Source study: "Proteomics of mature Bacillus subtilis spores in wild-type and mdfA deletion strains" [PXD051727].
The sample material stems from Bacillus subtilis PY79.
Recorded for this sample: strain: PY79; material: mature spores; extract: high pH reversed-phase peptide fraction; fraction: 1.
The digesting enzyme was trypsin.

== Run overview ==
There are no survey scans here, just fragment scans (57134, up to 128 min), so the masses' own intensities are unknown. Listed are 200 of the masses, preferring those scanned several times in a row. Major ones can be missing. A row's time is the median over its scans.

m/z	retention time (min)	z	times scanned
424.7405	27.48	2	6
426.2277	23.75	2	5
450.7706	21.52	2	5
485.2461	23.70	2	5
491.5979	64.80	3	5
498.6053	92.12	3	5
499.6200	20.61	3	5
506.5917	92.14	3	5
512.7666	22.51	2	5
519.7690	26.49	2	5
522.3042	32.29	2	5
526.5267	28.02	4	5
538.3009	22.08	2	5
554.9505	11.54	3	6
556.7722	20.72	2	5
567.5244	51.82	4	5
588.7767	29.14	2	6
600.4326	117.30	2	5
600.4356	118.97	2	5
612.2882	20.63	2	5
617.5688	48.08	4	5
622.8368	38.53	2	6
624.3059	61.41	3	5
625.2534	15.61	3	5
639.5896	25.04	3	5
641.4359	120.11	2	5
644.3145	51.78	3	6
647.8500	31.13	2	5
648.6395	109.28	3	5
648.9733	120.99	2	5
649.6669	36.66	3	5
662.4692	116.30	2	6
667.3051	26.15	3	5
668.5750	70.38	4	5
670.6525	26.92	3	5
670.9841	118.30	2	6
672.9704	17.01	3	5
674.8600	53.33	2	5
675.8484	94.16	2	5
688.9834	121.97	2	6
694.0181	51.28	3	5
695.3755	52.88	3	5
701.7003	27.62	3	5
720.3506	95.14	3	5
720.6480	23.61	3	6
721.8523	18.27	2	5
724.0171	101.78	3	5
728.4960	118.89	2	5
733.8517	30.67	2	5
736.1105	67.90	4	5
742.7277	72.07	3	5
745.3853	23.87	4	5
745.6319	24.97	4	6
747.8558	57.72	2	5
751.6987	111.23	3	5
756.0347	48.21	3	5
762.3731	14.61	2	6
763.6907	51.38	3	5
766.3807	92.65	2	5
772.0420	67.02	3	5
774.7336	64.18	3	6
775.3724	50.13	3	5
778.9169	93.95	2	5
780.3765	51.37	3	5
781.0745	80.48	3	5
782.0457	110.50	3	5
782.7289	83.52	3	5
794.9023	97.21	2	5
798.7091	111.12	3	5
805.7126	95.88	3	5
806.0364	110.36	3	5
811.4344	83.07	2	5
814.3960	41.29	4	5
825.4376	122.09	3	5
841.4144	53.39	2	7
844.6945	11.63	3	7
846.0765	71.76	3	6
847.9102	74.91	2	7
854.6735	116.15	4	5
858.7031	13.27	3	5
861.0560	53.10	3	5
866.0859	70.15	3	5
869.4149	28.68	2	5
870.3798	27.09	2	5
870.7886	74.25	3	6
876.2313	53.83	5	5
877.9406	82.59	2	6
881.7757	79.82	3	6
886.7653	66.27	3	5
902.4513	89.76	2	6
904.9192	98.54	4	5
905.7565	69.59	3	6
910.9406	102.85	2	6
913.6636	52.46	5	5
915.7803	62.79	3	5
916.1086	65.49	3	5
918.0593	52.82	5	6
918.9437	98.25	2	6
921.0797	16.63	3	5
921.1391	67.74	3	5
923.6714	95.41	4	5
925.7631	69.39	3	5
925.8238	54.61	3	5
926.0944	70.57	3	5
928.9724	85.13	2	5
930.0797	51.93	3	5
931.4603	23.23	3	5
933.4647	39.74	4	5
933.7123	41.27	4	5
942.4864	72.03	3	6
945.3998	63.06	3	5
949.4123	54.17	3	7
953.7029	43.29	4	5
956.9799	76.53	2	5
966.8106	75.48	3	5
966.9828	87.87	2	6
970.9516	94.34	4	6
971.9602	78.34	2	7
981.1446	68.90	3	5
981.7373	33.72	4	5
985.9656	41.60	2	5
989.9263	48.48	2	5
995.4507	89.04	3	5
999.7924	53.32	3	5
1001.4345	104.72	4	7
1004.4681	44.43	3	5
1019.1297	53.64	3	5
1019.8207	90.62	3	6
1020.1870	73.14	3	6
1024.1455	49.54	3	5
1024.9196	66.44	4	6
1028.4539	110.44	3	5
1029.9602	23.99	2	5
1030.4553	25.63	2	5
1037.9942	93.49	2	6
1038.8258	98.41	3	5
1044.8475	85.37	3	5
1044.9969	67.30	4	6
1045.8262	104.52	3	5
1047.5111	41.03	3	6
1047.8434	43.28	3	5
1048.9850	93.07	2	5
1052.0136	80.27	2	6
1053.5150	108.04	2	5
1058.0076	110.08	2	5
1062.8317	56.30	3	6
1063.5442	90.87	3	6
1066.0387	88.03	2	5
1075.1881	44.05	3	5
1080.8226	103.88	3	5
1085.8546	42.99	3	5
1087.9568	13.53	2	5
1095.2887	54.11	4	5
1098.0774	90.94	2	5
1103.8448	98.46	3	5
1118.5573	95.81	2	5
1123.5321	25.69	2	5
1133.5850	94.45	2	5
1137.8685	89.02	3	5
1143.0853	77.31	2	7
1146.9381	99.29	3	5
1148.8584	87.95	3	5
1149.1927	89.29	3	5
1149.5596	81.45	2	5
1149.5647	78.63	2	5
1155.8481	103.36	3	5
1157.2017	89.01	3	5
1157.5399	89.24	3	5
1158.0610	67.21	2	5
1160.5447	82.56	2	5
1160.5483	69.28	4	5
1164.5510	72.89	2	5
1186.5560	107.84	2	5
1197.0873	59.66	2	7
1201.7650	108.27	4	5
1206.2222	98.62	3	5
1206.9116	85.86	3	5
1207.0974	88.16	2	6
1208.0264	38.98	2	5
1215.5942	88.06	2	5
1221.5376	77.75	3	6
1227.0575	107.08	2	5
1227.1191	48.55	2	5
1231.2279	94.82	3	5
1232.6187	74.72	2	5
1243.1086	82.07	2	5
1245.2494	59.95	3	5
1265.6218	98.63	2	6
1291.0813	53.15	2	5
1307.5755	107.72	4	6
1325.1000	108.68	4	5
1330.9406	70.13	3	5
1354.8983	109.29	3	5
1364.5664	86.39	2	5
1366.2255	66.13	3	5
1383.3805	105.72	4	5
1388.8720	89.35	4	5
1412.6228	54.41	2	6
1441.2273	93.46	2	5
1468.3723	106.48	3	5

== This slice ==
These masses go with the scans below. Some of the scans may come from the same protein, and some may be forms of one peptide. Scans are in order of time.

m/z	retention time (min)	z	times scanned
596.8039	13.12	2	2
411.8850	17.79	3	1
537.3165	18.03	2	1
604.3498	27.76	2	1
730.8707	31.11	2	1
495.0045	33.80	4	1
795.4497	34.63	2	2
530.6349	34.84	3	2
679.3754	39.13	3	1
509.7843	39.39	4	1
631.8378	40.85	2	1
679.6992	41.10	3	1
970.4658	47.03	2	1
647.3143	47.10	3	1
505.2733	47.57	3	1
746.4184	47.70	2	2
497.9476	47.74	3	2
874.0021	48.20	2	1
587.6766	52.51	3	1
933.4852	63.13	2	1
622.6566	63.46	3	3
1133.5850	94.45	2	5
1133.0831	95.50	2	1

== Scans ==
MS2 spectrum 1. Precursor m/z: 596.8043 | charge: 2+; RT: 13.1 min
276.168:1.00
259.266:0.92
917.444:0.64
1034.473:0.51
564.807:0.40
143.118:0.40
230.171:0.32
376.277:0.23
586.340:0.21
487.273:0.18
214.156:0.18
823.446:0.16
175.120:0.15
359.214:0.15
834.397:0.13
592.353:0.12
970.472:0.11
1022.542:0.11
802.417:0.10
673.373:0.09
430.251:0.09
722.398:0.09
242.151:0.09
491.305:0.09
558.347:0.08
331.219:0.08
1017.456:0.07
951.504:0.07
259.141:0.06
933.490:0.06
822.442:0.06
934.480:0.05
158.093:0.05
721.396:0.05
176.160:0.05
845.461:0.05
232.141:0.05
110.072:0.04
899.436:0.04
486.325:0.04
Best hit: (tmt)-EAGVSEDTR
Estimated probability: 0.99
Alternatives: none
Source protein: Small ribosomal subunit protein uS13 (rpsM, P20282)
What each peak is: 175.120: y1 | 276.168: y2 | 834.397: y8 | 359.214: b1 | 430.251: b2 | 487.273: b3 | 586.340: b4 | 673.373: b5 | 802.417: b6 | 917.444: b7 | 158.093: y1-NH3 | 259.141: y2-NH3 | 899.436: b7-H2O | 331.219: a1 | 558.347: a4 | 230.171: tag ion

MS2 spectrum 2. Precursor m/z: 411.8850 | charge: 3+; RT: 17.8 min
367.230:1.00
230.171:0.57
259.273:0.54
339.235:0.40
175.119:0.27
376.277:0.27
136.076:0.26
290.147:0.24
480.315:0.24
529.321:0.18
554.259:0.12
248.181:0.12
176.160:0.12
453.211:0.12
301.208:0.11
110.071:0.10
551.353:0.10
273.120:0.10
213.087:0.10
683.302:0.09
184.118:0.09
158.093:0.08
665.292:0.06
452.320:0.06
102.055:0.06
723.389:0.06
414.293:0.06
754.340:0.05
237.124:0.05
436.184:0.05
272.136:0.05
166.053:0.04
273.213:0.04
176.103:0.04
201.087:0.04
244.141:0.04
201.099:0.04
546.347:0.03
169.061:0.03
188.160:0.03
Best hit: (tmt)-HLAETYN(deam)R
Estimated probability: 0.99
Alternatives: none
Source protein: Transketolase (tkt, P45694)
What each peak is: 175.119: y1 | 290.147: y2 | 453.211: y3 | 554.259: y4 | 683.302: y5 | 754.340: y6 | 367.230: b1 | 184.118: b1++ | 480.315: b2 | 551.353: b3 | 158.093: y1-NH3 | 272.136: y2-H2O | 273.120: y2-NH3 | 436.184: y3-NH3 | 665.292: y5-H2O | 339.235: a1 | 452.320: a2 | 201.087: int. AE | 102.055: Imm-E | 110.071: Imm-H | 136.076: Imm-Y | 230.171: tag ion

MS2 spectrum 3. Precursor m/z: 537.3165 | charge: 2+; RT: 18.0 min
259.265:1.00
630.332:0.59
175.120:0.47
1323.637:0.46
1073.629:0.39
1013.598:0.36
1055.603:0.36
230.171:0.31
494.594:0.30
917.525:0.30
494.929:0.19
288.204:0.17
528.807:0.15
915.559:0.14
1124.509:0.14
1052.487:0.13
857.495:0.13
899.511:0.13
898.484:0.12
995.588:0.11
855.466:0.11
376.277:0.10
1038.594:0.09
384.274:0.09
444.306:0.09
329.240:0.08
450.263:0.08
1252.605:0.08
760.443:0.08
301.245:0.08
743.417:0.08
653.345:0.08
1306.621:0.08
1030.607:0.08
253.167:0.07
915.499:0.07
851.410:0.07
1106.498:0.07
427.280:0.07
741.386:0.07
Best hit: (tmt)-VEGDLRR
Estimated probability: 0.85
Alternatives: none
Source protein: Small ribosomal subunit protein uS13 (rpsM, P20282)
What each peak is: 175.120: y1 | 444.306: y3 | 329.240: b1 | 630.332: b4 | 743.417: b5 | 899.511: b6 | 450.263: b6++ | 427.280: y3-NH3 | 301.245: a1 | 528.807: precursor-NH3++ | 1073.629: precursor | 230.171: tag ion

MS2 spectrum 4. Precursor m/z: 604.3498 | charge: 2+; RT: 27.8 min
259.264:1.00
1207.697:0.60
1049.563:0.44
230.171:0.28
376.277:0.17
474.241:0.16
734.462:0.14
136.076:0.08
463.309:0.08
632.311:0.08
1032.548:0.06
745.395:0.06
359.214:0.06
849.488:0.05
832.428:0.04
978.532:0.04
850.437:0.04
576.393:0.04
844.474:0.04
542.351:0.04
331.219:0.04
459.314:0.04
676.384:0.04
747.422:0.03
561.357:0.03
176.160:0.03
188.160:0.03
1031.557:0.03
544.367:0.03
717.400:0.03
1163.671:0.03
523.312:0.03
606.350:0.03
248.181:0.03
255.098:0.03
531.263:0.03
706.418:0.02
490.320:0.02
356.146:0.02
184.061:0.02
Best hit: (tmt)-EDGTLSK(tmt)
Estimated probability: 0.95
Alternatives: none
Source protein: L-cystine-binding protein TcyA (tcyA, P42199) (or a close relative)
What each peak is: 376.277: y1 | 463.309: y2 | 576.393: y3 | 734.462: y5 | 849.488: y6 | 359.214: b1 | 474.241: b2 | 531.263: b3 | 632.311: b4 | 745.395: b5 | 832.428: b6 | 331.219: a1 | 717.400: a5 | 1207.697: precursor | 230.171: tag ion

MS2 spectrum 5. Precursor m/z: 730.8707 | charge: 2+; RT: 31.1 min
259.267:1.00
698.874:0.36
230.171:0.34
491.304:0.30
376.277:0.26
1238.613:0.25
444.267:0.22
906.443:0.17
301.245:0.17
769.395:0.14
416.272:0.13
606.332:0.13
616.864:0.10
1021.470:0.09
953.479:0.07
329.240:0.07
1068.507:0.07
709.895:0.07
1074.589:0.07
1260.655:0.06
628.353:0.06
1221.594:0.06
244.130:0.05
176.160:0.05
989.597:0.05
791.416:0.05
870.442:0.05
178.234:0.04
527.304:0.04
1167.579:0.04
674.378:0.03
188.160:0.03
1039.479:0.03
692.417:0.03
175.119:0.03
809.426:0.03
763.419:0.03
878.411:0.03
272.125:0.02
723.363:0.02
Best hit: (tmt)-VDM(ox)TYN(deam)DK(tmt)
Estimated probability: 0.99
Alternatives: none
Source protein: L-cystine-binding protein TcyA (tcyA, P42199)
What each peak is: 376.277: y1 | 491.304: y2 | 606.332: y3 | 769.395: y4 | 870.442: y5 | 329.240: b1 | 444.267: b2 | 953.479: y6-CH4SO | 1068.507: y7-CH4SO | 527.304: b3-CH4SO | 628.353: b4-CH4SO | 791.416: b5-CH4SO | 906.443: b6-CH4SO | 1021.470: b7-CH4SO | 301.245: a1 | 416.272: a2 | 698.874: precursor-CH4SO++ | 230.171: tag ion

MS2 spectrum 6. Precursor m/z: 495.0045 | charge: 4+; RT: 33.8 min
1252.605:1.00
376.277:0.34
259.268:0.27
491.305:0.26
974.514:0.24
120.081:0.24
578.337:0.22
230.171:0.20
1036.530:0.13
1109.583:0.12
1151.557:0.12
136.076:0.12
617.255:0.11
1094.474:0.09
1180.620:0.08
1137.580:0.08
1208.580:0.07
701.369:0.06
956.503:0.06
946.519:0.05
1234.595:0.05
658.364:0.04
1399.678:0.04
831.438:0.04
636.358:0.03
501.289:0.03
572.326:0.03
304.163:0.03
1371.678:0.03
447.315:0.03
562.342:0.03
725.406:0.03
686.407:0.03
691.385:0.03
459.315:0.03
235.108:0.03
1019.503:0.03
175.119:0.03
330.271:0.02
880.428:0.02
Best hit: TDREDK(tmt)YDFSDK(tmt)
Estimated probability: 0.99
Alternatives: none
Source protein: L-cystine-binding protein TcyA (tcyA, P42199)
What each peak is: 376.277: y1 | 491.305: y2 | 578.337: y3 | 725.406: y4 | 617.255: b5 | 974.514: b6 | 1137.580: b7 | 1252.605: b8 | 1399.678: b9 | 956.503: b6-H2O | 1234.595: b8-H2O | 946.519: a6 | 1109.583: a7 | 1371.678: a9 | 235.108: int. FS | 636.358: int. DK(tmt)Y | 120.081: Imm-F | 136.076: Imm-Y | 230.171: tag ion

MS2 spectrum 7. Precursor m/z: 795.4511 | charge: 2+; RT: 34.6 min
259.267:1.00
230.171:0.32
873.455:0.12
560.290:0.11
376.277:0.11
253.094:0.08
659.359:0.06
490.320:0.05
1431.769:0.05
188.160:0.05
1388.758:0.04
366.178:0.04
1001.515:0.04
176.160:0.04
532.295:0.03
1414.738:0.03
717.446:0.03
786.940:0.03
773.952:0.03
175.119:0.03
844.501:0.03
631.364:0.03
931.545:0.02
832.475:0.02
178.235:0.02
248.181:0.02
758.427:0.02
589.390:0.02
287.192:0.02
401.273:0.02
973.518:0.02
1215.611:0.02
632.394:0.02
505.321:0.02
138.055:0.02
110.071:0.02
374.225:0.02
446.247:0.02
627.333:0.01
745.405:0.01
Best hit: (tmt)-GSGEVVDQVNK(tmt)
Estimated probability: 0.99
Alternatives: none
Source protein: L-cystine-binding protein TcyA (tcyA, P42199)
What each peak is: 376.277: y1 | 490.320: y2 | 589.390: y3 | 717.446: y4 | 832.475: y5 | 931.545: y6 | 287.192: b1 | 374.225: b2 | 560.290: b4 | 659.359: b5 | 758.427: b6 | 873.455: b7 | 1001.515: b8 | 532.295: a4 | 631.364: a5 | 973.518: a8 | 786.940: precursor-NH3++ | 230.171: tag ion

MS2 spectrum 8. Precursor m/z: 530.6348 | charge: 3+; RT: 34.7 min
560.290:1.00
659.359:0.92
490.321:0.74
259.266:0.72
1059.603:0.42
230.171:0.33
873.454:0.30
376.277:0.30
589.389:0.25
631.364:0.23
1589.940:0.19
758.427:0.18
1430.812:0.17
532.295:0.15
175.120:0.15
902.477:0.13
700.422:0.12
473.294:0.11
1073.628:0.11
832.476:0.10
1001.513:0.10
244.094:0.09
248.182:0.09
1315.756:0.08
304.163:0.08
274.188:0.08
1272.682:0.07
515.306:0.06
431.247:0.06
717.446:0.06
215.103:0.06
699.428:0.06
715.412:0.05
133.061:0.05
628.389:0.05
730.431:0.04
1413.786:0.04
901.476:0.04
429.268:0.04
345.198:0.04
The same neutral mass as scan 7, in a different charge state and at about the same time. Shared peaks include scan 7's b6, b7, b8, y1, y2, y3, y4 and y5.
Best hit: (tmt)-GSGEVVDQVNK(tmt)
Estimated probability: 0.99
Alternatives: none
Source protein: L-cystine-binding protein TcyA (tcyA, P42199)
What each peak is: 376.277: y1 | 490.321: y2 | 589.389: y3 | 717.446: y4 | 832.476: y5 | 431.247: b3 | 560.290: b4 | 659.359: b5 | 758.427: b6 | 873.454: b7 | 1001.513: b8 | 473.294: y2-NH3 | 700.422: y4-NH3 | 532.295: a4 | 631.364: a5 | 730.431: a6 | 215.103: int. VD | 244.094: int. DQ | 230.171: tag ion

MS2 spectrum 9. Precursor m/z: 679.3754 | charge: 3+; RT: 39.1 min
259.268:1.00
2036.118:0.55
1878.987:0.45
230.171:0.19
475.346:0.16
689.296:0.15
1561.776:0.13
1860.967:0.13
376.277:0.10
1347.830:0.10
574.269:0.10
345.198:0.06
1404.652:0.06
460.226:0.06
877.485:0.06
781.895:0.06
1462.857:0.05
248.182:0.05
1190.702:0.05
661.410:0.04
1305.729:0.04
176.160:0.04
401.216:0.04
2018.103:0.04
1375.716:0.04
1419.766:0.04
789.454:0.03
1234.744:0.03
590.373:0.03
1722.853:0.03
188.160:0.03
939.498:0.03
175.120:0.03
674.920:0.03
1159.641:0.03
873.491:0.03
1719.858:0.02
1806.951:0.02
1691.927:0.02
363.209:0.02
Best hit: (tmt)-DN(deam)NDIK(tmt)SEADVK(tmt)
Estimated probability: 0.95
Alternatives: (tmt)-DNN(deam)DIK(tmt)SEADVK(tmt), probability 0.05
Positional isomers that this scan does not fully resolve.
Source protein: L-cystine-binding protein TcyA (tcyA, P42199)
What each peak is (top candidate): 376.277: y1 | 475.346: y2 | 590.373: y3 | 661.410: y4 | 877.485: y6 | 1234.744: y7 | 1347.830: y8 | 1462.857: y9 | 1691.927: y11 | 345.198: b1 | 460.226: b2 | 574.269: b3 | 689.296: b4 | 1159.641: b6 | 1375.716: b8 | 1561.776: b10 | 2036.118: precursor | 230.171: tag ion

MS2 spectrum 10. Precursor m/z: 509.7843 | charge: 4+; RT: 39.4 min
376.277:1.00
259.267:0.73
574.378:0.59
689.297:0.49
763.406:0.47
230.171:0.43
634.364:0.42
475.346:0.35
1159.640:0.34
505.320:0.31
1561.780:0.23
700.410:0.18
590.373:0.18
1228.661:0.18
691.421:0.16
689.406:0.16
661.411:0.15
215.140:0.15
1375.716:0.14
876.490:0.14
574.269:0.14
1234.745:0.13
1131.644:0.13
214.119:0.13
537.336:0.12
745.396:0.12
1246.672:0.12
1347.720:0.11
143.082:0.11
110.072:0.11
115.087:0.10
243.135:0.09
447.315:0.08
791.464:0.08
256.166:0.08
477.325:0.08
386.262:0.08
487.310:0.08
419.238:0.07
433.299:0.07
Same neutral mass as scan 9, in a different charge state and at about the same time. A modification may sit on another residue here, which would move the fragments between the two sites. The peaks in common include scan 9's b6, b8, b10, y1, y2, y3, y4 and y7.
Best hit: (tmt)-DNN(deam)DIK(tmt)SEADVK(tmt)
Estimated probability: 0.55
Alternatives: (tmt)-DN(deam)NDIK(tmt)SEADVK(tmt), probability 0.40
Positional isomers that this scan does not fully resolve.
Source protein: L-cystine-binding protein TcyA (tcyA, P42199)
What each peak is (top candidate): 376.277: y1 | 475.346: y2 | 590.373: y3 | 661.411: y4 | 1234.745: y7 | 574.269: b3 | 689.297: b4 | 1159.640: b6 | 1246.672: b7 | 1375.716: b8 | 1561.780: b10 | 1228.661: b7-H2O | 1131.644: a6 | 1347.720: a8 | 230.171: tag ion

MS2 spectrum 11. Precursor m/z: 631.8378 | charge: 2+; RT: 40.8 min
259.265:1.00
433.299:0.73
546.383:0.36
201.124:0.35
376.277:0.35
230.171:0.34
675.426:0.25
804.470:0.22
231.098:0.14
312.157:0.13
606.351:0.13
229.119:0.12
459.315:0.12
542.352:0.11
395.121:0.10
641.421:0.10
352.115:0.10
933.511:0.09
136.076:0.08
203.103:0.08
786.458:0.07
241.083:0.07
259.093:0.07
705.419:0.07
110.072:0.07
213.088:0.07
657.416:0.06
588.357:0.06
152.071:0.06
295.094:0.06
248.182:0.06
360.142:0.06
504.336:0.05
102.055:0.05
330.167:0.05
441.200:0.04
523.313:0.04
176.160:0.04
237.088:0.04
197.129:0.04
Best hit: DLTEEELGK(tmt)
Estimated probability: 0.99
Alternatives: none
Source protein: Small ribosomal subunit protein uS13 (rpsM, P20282)
What each peak is: 376.277: y1 | 433.299: y2 | 546.383: y3 | 675.426: y4 | 804.470: y5 | 933.511: y6 | 229.119: b2 | 330.167: b3 | 657.416: y4-H2O | 786.458: y5-H2O | 312.157: b3-H2O | 441.200: b4-H2O | 201.124: a2 | 203.103: int. TE-CO | 213.088: int. TE-H2O | 231.098: int. TE | 241.083: int. EE-H2O | 259.093: int. EE | 360.142: int. TEE | 102.055: Imm-E | 230.171: tag ion

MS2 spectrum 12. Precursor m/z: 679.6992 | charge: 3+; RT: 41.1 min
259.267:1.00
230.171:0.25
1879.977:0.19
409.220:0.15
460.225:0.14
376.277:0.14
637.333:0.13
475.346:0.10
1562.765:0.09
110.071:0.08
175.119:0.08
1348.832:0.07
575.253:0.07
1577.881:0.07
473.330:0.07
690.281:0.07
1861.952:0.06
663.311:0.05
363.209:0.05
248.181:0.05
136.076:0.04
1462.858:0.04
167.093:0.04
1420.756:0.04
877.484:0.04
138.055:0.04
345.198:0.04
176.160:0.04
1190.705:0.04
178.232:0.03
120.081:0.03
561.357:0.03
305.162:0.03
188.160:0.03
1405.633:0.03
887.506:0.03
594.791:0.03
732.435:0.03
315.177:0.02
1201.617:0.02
Compared with scan 9, this peptide measures about 0.97 Da heavier. Shared peaks include that scan's b1, b2, y1, y2, y6 and y9. Moved by the same mass: scan 9's b3 to 575.253, b4 to 690.281, b10 to 1562.765.
Best hit: (tmt)-DN(deam)N(deam)DIK(tmt)SEADVK(tmt)
Estimated probability: 0.99
Alternatives: none
Source protein: L-cystine-binding protein TcyA (tcyA, P42199)
What each peak is: 376.277: y1 | 475.346: y2 | 877.484: y6 | 1462.858: y9 | 1577.881: y10 | 345.198: b1 | 460.225: b2 | 575.253: b3 | 690.281: b4 | 1562.765: b10 | 230.171: tag ion

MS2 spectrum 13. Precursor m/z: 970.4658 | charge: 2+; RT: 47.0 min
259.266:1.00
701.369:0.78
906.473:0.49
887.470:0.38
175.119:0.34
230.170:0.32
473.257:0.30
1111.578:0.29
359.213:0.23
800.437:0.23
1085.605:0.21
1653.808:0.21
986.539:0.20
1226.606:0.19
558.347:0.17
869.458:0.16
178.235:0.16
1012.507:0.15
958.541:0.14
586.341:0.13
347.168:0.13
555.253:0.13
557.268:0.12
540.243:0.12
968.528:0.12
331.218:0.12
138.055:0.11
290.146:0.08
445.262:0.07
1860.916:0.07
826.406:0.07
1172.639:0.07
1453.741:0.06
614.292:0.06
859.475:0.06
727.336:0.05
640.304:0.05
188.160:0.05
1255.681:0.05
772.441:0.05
Best hit: (tmt)-ENIDVSVVSM(ox)PSM(ox)DR
Estimated probability: 0.99
Alternatives: none
Source protein: Transketolase (tkt, P45694)
What each peak is: 175.119: y1 | 290.146: y2 | 359.213: b1 | 473.257: b2 | 586.341: b3 | 701.369: b4 | 800.437: b5 | 887.470: b6 | 986.539: b7 | 1085.605: b8 | 1172.639: b9 | 557.268: y5-CH4SO | 869.458: b6-H2O | 968.528: b7-H2O | 1255.681: b10-CH4SO | 331.218: a1 | 445.262: a2 | 558.347: a3 | 772.441: a5 | 859.475: a6 | 958.541: a7 | 230.170: tag ion

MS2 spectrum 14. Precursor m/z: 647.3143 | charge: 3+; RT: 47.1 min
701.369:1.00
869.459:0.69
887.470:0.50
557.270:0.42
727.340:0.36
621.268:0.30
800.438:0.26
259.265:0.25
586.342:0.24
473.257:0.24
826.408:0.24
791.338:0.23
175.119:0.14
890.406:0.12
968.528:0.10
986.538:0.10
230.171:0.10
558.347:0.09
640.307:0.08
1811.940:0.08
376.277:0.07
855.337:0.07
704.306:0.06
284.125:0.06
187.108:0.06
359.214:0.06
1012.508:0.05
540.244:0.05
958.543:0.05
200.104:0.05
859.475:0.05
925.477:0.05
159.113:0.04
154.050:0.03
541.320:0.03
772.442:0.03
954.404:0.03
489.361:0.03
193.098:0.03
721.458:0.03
The same neutral mass as scan 13, at another charge and at about the same time. The peaks in common include that scan's b1, b2, b3, b4, b5, b6, b7 and y1.
Best hit: (tmt)-ENIDVSVVSM(ox)PSM(ox)DR
Estimated probability: 0.99
Alternatives: none
Source protein: Transketolase (tkt, P45694)
What each peak is: 175.119: y1 | 621.268: y5 | 855.337: y7 | 954.404: y8 | 359.214: b1 | 473.257: b2 | 586.342: b3 | 701.369: b4 | 800.438: b5 | 887.470: b6 | 986.538: b7 | 557.270: y5-CH4SO | 704.306: y6-CH4SO | 791.338: y7-CH4SO | 890.406: y8-CH4SO | 869.459: b6-H2O | 968.528: b7-H2O | 558.347: a3 | 772.442: a5 | 859.475: a6 | 958.543: a7 | 159.113: int. VS-CO | 187.108: int. VS | 230.171: tag ion

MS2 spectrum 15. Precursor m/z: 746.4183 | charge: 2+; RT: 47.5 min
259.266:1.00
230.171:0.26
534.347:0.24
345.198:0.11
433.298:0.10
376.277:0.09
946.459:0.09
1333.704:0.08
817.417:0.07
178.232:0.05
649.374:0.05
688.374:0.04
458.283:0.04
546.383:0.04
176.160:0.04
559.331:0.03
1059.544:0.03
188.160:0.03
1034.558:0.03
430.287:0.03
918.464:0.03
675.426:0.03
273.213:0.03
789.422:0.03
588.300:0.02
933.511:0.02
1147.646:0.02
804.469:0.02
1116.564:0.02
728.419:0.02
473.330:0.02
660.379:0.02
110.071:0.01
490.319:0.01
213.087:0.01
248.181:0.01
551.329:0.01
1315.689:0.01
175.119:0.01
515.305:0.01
Against scan 11, the neutral mass is about 229.16 Da heavier. Shared peaks include scan 11's y1, y2, y3, y4, y5 and y6. Moved by the same mass: scan 11's b2 to 458.283, b3 to 559.331.
Best hit: (tmt)-DLTEEELGK(tmt)
Estimated probability: 0.99
Alternatives: none
Source protein: Small ribosomal subunit protein uS13 (rpsM, P20282)
What each peak is: 376.277: y1 | 433.298: y2 | 546.383: y3 | 675.426: y4 | 804.469: y5 | 933.511: y6 | 1034.558: y7 | 1147.646: y8 | 345.198: b1 | 458.283: b2 | 559.331: b3 | 688.374: b4 | 817.417: b5 | 946.459: b6 | 1059.544: b7 | 1116.564: b8 | 430.287: a2 | 660.379: a4 | 789.422: a5 | 918.464: a6 | 230.171: tag ion

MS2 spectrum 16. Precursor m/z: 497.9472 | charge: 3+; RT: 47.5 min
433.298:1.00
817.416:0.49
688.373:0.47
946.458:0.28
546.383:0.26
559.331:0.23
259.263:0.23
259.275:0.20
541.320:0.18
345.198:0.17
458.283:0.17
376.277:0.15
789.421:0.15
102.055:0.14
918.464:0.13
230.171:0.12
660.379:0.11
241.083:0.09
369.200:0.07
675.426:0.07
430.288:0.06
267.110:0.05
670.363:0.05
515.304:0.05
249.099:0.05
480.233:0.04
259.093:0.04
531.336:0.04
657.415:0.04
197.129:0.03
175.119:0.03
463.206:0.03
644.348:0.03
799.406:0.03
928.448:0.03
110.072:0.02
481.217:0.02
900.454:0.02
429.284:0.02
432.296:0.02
Same neutral mass as scan 15, at another charge and at about the same time. Shared peaks include that scan's b3, b4, b5, b6, y1, y2, y3 and y4.
Best hit: (tmt)-DLTEEELGK(tmt)
Estimated probability: 0.99
Alternatives: none
Source protein: Small ribosomal subunit protein uS13 (rpsM, P20282)
What each peak is: 376.277: y1 | 433.298: y2 | 546.383: y3 | 675.426: y4 | 345.198: b1 | 458.283: b2 | 559.331: b3 | 688.373: b4 | 817.416: b5 | 946.458: b6 | 657.415: y4-H2O | 541.320: b3-H2O | 670.363: b4-H2O | 799.406: b5-H2O | 928.448: b6-H2O | 430.288: a2 | 531.336: a3 | 660.379: a4 | 789.421: a5 | 918.464: a6 | 241.083: int. EE-H2O | 259.093: int. EE | 102.055: Imm-E | 230.171: tag ion

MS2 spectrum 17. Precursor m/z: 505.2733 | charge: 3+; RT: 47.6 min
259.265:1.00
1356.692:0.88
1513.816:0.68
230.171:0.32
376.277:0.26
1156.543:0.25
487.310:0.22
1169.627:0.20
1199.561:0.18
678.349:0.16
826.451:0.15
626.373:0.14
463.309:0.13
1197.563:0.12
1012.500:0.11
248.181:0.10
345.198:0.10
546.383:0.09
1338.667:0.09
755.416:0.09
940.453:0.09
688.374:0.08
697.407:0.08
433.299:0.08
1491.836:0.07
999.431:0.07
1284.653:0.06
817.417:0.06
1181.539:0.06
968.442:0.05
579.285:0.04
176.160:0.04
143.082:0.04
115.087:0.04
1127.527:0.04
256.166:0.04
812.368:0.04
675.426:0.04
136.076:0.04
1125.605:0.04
Against scan 15, the neutral mass is about 21.98 Da heavier. Recurring here: that scan's b1, b4, b5, y1, y2 and y3. Moved by the same mass: that scan's b6 to 968.442, y4 to 697.407, y5 to 826.451, y8 to 1169.627.
Best hit: (tmt)-DLTEEELGK(tmt) plus a sodium ion in place of a proton (+21.982 Da), site not determined
Estimated probability: 0.90
Alternatives: none
Source protein: Small ribosomal subunit protein uS13 (rpsM, P20282)
What each peak is: 376.277: y1 | 433.299: y2 | 546.383: y3 | 697.407: y4 | 826.451: y5 | 1169.627: y8 | 345.198: b1 | 688.374: b4 | 817.417: b5 | 968.442: b6 | 940.453: a6 | 1513.816: precursor | 230.171: tag ion

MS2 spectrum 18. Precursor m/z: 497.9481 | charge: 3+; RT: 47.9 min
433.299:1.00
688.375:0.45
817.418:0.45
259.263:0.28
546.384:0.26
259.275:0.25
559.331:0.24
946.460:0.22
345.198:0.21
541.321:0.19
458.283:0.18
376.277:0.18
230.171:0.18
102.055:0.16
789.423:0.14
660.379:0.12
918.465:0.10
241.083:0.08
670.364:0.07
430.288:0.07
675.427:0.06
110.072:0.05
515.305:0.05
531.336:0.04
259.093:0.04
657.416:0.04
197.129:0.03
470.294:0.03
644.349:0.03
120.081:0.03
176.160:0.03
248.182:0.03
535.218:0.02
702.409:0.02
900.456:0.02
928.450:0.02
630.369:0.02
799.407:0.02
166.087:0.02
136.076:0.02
Same neutral mass as scan 15, at another charge and at about the same time. Shared peaks include that scan's b3, b4, b5, b6, y1, y2, y3 and y4.
Best hit: (tmt)-DLTEEELGK(tmt)
Estimated probability: 0.99
Alternatives: none
Source protein: Small ribosomal subunit protein uS13 (rpsM, P20282)
What each peak is: 376.277: y1 | 433.299: y2 | 546.384: y3 | 675.427: y4 | 345.198: b1 | 458.283: b2 | 559.331: b3 | 688.375: b4 | 817.418: b5 | 946.460: b6 | 657.416: y4-H2O | 541.321: b3-H2O | 670.364: b4-H2O | 799.407: b5-H2O | 928.450: b6-H2O | 430.288: a2 | 531.336: a3 | 660.379: a4 | 789.423: a5 | 918.465: a6 | 241.083: int. EE-H2O | 259.093: int. EE | 102.055: Imm-E | 230.171: tag ion

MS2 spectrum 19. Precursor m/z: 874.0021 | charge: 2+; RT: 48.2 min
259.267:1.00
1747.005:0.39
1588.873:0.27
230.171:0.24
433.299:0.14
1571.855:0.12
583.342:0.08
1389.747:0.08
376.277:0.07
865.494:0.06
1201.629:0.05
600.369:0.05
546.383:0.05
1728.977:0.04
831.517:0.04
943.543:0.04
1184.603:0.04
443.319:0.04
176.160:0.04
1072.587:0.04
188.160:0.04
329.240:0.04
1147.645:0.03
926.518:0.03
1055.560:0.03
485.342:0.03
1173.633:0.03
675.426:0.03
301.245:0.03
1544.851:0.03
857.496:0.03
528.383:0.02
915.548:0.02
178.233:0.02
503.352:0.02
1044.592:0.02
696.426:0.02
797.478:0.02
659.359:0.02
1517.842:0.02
Against scan 18, this peptide measures about 255.17 Da heavier. Recurring here: that scan's y1, y2, y3 and y4. Moved by the same mass: scan 18's b1 to 600.369 (b3 here), b4 to 943.543 (b6 here), b5 to 1072.587 (b7 here), b6 to 1201.629 (b8 here).
Best hit: (tmt)-VRDLTEEELGK(tmt)
Estimated probability: 0.99
Alternatives: none
Source protein: Small ribosomal subunit protein uS13 (rpsM, P20282)
What each peak is: 376.277: y1 | 433.299: y2 | 546.383: y3 | 675.426: y4 | 1147.645: y8 | 329.240: b1 | 485.342: b2 | 600.369: b3 | 943.543: b6 | 1072.587: b7 | 1201.629: b8 | 583.342: b3-NH3 | 696.426: b4-NH3 | 797.478: b5-NH3 | 926.518: b6-NH3 | 1055.560: b7-NH3 | 1184.603: b8-NH3 | 301.245: a1 | 915.548: a6 | 1044.592: a7 | 1173.633: a8 | 865.494: precursor-NH3++ | 1747.005: precursor | 230.171: tag ion

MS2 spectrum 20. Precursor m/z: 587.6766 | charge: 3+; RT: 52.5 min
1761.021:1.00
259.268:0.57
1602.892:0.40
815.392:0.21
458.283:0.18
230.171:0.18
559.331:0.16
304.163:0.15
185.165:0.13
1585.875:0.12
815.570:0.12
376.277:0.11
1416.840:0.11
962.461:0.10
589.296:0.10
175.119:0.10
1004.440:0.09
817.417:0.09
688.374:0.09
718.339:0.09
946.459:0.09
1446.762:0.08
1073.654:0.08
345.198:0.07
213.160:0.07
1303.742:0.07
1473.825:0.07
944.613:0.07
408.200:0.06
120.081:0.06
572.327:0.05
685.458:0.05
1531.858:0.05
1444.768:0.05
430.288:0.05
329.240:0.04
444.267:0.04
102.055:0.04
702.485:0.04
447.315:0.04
Against scan 18, this peptide measures about 269.19 Da heavier. Recurring here: scan 18's b1, b2, b3, b4, b5 and b6. Shifted by that mass: scan 18's y2 to 702.485 (y4 here), y3 to 815.570 (y5 here), y4 to 944.613 (y6 here).
Best hit: (tmt)-DLTEEELGK(tmt)IR
Estimated probability: 0.99
Alternatives: none
Source protein: Small ribosomal subunit protein uS13 (rpsM, P20282)
What each peak is: 175.119: y1 | 702.485: y4 | 815.570: y5 | 944.613: y6 | 1073.654: y7 | 1303.742: y9 | 1416.840: y10 | 345.198: b1 | 458.283: b2 | 559.331: b3 | 688.374: b4 | 817.417: b5 | 946.459: b6 | 1473.825: b9 | 685.458: y4-NH3 | 430.288: a2 | 1761.021: precursor | 102.055: Imm-E | 230.171: tag ion

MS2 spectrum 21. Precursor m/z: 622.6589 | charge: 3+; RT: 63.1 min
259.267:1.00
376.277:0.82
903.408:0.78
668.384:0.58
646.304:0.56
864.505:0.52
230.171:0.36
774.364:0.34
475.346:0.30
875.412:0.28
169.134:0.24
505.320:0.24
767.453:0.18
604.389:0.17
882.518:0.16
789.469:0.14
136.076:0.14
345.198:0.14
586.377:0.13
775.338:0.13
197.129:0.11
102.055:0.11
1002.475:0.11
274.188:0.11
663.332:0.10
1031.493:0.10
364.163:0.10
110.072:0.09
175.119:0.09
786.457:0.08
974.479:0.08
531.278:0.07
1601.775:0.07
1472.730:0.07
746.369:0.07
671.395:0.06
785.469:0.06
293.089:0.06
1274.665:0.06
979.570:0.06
Best hit: (tmt)-DWDQEVPVYEK(tmt)
Estimated probability: 0.99
Alternatives: none
Source protein: Transketolase (tkt, P45694)
What each peak is: 376.277: y1 | 505.320: y2 | 668.384: y3 | 767.453: y4 | 864.505: y5 | 345.198: b1 | 531.278: b2 | 646.304: b3 | 774.364: b4 | 903.408: b5 | 1002.475: b6 | 746.369: a4 | 875.412: a5 | 974.479: a6 | 169.134: int. VP-CO | 197.129: int. VP | 102.055: Imm-E | 136.076: Imm-Y | 230.171: tag ion

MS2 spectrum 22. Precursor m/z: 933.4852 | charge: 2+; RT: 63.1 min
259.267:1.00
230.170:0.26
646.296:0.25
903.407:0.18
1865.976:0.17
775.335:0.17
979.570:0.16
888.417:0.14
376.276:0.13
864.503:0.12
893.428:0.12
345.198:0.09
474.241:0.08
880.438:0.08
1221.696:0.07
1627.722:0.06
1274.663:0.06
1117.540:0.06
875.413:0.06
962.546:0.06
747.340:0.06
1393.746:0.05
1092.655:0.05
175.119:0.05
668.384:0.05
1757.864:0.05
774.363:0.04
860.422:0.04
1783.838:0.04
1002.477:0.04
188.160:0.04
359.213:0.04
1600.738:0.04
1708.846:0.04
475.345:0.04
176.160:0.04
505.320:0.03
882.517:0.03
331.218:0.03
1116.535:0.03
Same neutral mass as scan 21, at another charge and at about the same time. The peaks in common include scan 21's b1, b4, b5, b6, y1, y2, y3 and y5.
Best hit: (tmt)-DWDQEVPVYEK(tmt)
Estimated probability: 0.99
Alternatives: none
Source protein: Transketolase (tkt, P45694)
What each peak is: 376.276: y1 | 505.320: y2 | 668.384: y3 | 864.503: y5 | 345.198: b1 | 774.363: b4 | 903.407: b5 | 1002.477: b6 | 875.413: a5 | 1865.976: precursor | 230.170: tag ion
Probable co-eluting peptide: (tmt)-EDGDELPPGVNQLVR, charge 2, m/z 933.99; its peaks: 175.119: y1 | 474.241: b2 | 775.335: b5 | 882.517: y8 | 888.417: b6 | 979.570: y9 | 1092.655: y10 | 1221.696: y11 | 1393.746: y13

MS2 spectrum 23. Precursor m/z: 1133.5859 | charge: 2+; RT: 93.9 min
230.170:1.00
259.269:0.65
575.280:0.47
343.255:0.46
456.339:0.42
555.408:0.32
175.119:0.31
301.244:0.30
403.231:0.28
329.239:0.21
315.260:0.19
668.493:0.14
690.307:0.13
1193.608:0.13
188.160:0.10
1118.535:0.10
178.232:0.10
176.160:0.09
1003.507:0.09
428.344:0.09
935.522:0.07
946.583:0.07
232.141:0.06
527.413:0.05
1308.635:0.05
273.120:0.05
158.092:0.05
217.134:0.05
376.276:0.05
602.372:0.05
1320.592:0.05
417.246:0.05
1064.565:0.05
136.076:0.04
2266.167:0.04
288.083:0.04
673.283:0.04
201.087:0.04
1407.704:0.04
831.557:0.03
Best hit: (tmt)-LIVLYDSN(deam)DISLDGDLDR
Estimated probability: 0.95
Alternatives: none
Source protein: Transketolase (tkt, P45694)
What each peak is: 175.119: y1 | 403.231: y3 | 575.280: y5 | 690.307: y6 | 1003.507: y9 | 1118.535: y10 | 1320.592: y12 | 343.255: b1 | 456.339: b2 | 555.408: b3 | 668.493: b4 | 831.557: b5 | 946.583: b6 | 158.092: y1-NH3 | 273.120: y2-NH3 | 673.283: y6-NH3 | 315.260: a1 | 428.344: a2 | 527.413: a3 | 2266.167: precursor | 288.083: int. DGD | 136.076: Imm-Y | 230.170: tag ion

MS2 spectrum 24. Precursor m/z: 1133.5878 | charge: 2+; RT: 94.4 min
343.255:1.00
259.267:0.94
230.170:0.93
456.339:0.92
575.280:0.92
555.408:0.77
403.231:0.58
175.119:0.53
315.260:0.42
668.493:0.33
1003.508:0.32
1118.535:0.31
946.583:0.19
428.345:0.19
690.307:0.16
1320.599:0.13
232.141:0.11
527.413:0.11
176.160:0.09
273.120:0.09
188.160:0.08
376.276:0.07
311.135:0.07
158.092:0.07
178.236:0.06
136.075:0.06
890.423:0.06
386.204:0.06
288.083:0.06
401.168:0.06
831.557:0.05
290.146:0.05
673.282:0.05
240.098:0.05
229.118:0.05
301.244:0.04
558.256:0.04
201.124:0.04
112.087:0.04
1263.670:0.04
Same precursor as scan 23. The peaks in common include that scan's b6, y1, y3, y5, y6, y9, y10 and y12.
Best hit: (tmt)-LIVLYDSN(deam)DISLDGDLDR
Estimated probability: 0.98
Alternatives: none
Source protein: Transketolase (tkt, P45694)
What each peak is: 175.119: y1 | 290.146: y2 | 403.231: y3 | 575.280: y5 | 690.307: y6 | 890.423: y8 | 1003.508: y9 | 1118.535: y10 | 1320.599: y12 | 343.255: b1 | 456.339: b2 | 555.408: b3 | 668.493: b4 | 831.557: b5 | 946.583: b6 | 1263.670: b9 | 158.092: y1-NH3 | 273.120: y2-NH3 | 386.204: y3-NH3 | 558.256: y5-NH3 | 673.282: y6-NH3 | 315.260: a1 | 428.345: a2 | 527.413: a3 | 201.124: int. IS | 229.118: int. DI | 288.083: int. DGD | 401.168: int. LDGD | 112.087: Imm-R-NH3 | 136.075: Imm-Y | 230.170: tag ion

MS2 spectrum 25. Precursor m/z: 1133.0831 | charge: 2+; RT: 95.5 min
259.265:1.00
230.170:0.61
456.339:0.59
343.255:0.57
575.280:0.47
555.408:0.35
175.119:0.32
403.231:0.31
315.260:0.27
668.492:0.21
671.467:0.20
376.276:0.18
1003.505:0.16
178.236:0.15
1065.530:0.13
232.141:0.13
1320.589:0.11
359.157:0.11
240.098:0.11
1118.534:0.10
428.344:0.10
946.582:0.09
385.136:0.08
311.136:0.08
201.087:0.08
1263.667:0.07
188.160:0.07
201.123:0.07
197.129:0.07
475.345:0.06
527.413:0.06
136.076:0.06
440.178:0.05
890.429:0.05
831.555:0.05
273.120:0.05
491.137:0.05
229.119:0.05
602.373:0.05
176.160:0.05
Compared with scan 23, this peptide measures about 1.01 Da lighter. The peaks in common include scan 23's b4, b5, b6, y1, y3, y5, y9 and y10.
Best hit: (tmt)-LIVLYDSNDISLDGDLDR
Estimated probability: 0.90
Alternatives: none
Source protein: Transketolase (tkt, P45694)
What each peak is: 175.119: y1 | 403.231: y3 | 575.280: y5 | 890.429: y8 | 1003.505: y9 | 1118.534: y10 | 343.255: b1 | 456.339: b2 | 555.408: b3 | 668.492: b4 | 831.555: b5 | 946.582: b6 | 273.120: y2-NH3 | 315.260: a1 | 428.344: a2 | 527.413: a3 | 201.123: int. IS | 229.119: int. DI | 136.076: Imm-Y | 230.170: tag ion

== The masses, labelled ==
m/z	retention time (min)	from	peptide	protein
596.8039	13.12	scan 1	(tmt)-EAGVSEDTR	rpsM
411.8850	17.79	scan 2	(tmt)-HLAETYN(deam)R	tkt
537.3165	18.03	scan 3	(tmt)-VEGDLRR	rpsM
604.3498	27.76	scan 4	(tmt)-EDGTLSK(tmt)	tcyA (or a close relative)
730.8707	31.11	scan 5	(tmt)-VDM(ox)TYN(deam)DK(tmt)	tcyA
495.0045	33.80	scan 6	TDREDK(tmt)YDFSDK(tmt)	tcyA
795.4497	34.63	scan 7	(tmt)-GSGEVVDQVNK(tmt)	tcyA
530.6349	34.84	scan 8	(tmt)-GSGEVVDQVNK(tmt)	tcyA
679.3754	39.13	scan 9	(tmt)-DN(deam)NDIK(tmt)SEADVK(tmt) (site uncertain)	tcyA
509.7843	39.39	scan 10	(tmt)-DNN(deam)DIK(tmt)SEADVK(tmt) (site uncertain)	tcyA
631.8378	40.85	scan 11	DLTEEELGK(tmt)	rpsM
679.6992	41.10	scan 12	(tmt)-DN(deam)N(deam)DIK(tmt)SEADVK(tmt)	tcyA
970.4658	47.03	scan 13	(tmt)-ENIDVSVVSM(ox)PSM(ox)DR	tkt
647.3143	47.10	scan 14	(tmt)-ENIDVSVVSM(ox)PSM(ox)DR	tkt
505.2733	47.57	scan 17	(tmt)-DLTEEELGK(tmt) with a sodium ion in place of a proton (+21.982 Da) (unlocalised)	rpsM
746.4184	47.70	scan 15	(tmt)-DLTEEELGK(tmt)	rpsM
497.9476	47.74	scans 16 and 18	(tmt)-DLTEEELGK(tmt)	rpsM
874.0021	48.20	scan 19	(tmt)-VRDLTEEELGK(tmt)	rpsM
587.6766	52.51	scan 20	(tmt)-DLTEEELGK(tmt)IR	rpsM
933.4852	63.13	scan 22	(tmt)-DWDQEVPVYEK(tmt)	tkt
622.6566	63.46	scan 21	(tmt)-DWDQEVPVYEK(tmt)	tkt
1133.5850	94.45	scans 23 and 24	(tmt)-LIVLYDSN(deam)DISLDGDLDR	tkt
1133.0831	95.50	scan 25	(tmt)-LIVLYDSNDISLDGDLDR	tkt

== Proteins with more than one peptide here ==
- Scans 1, 3, 11, 15, 16, 17, 18, 19 and 20: 5 peptides of Small ribosomal subunit protein uS13 (rpsM, P20282). These scans cover residues 36-57 and 65-71 of its 121 residues.
- Scans 2, 13, 14, 21, 22, 23, 24 and 25: 4 peptides of Transketolase (tkt, P45694). These scans cover residues 133-140, 179-196, 340-350 and 576-590 of its 667 residues.
- Scans 4, 5, 6, 7, 8, 9, 10 and 12: 5 peptides of L-cystine-binding protein TcyA (tcyA, P42199). These scans cover residues 116-127, 140-151, 192-199, 233-243 and 250-256 of its 268 residues. 1 of the peptides could also come from a close relative.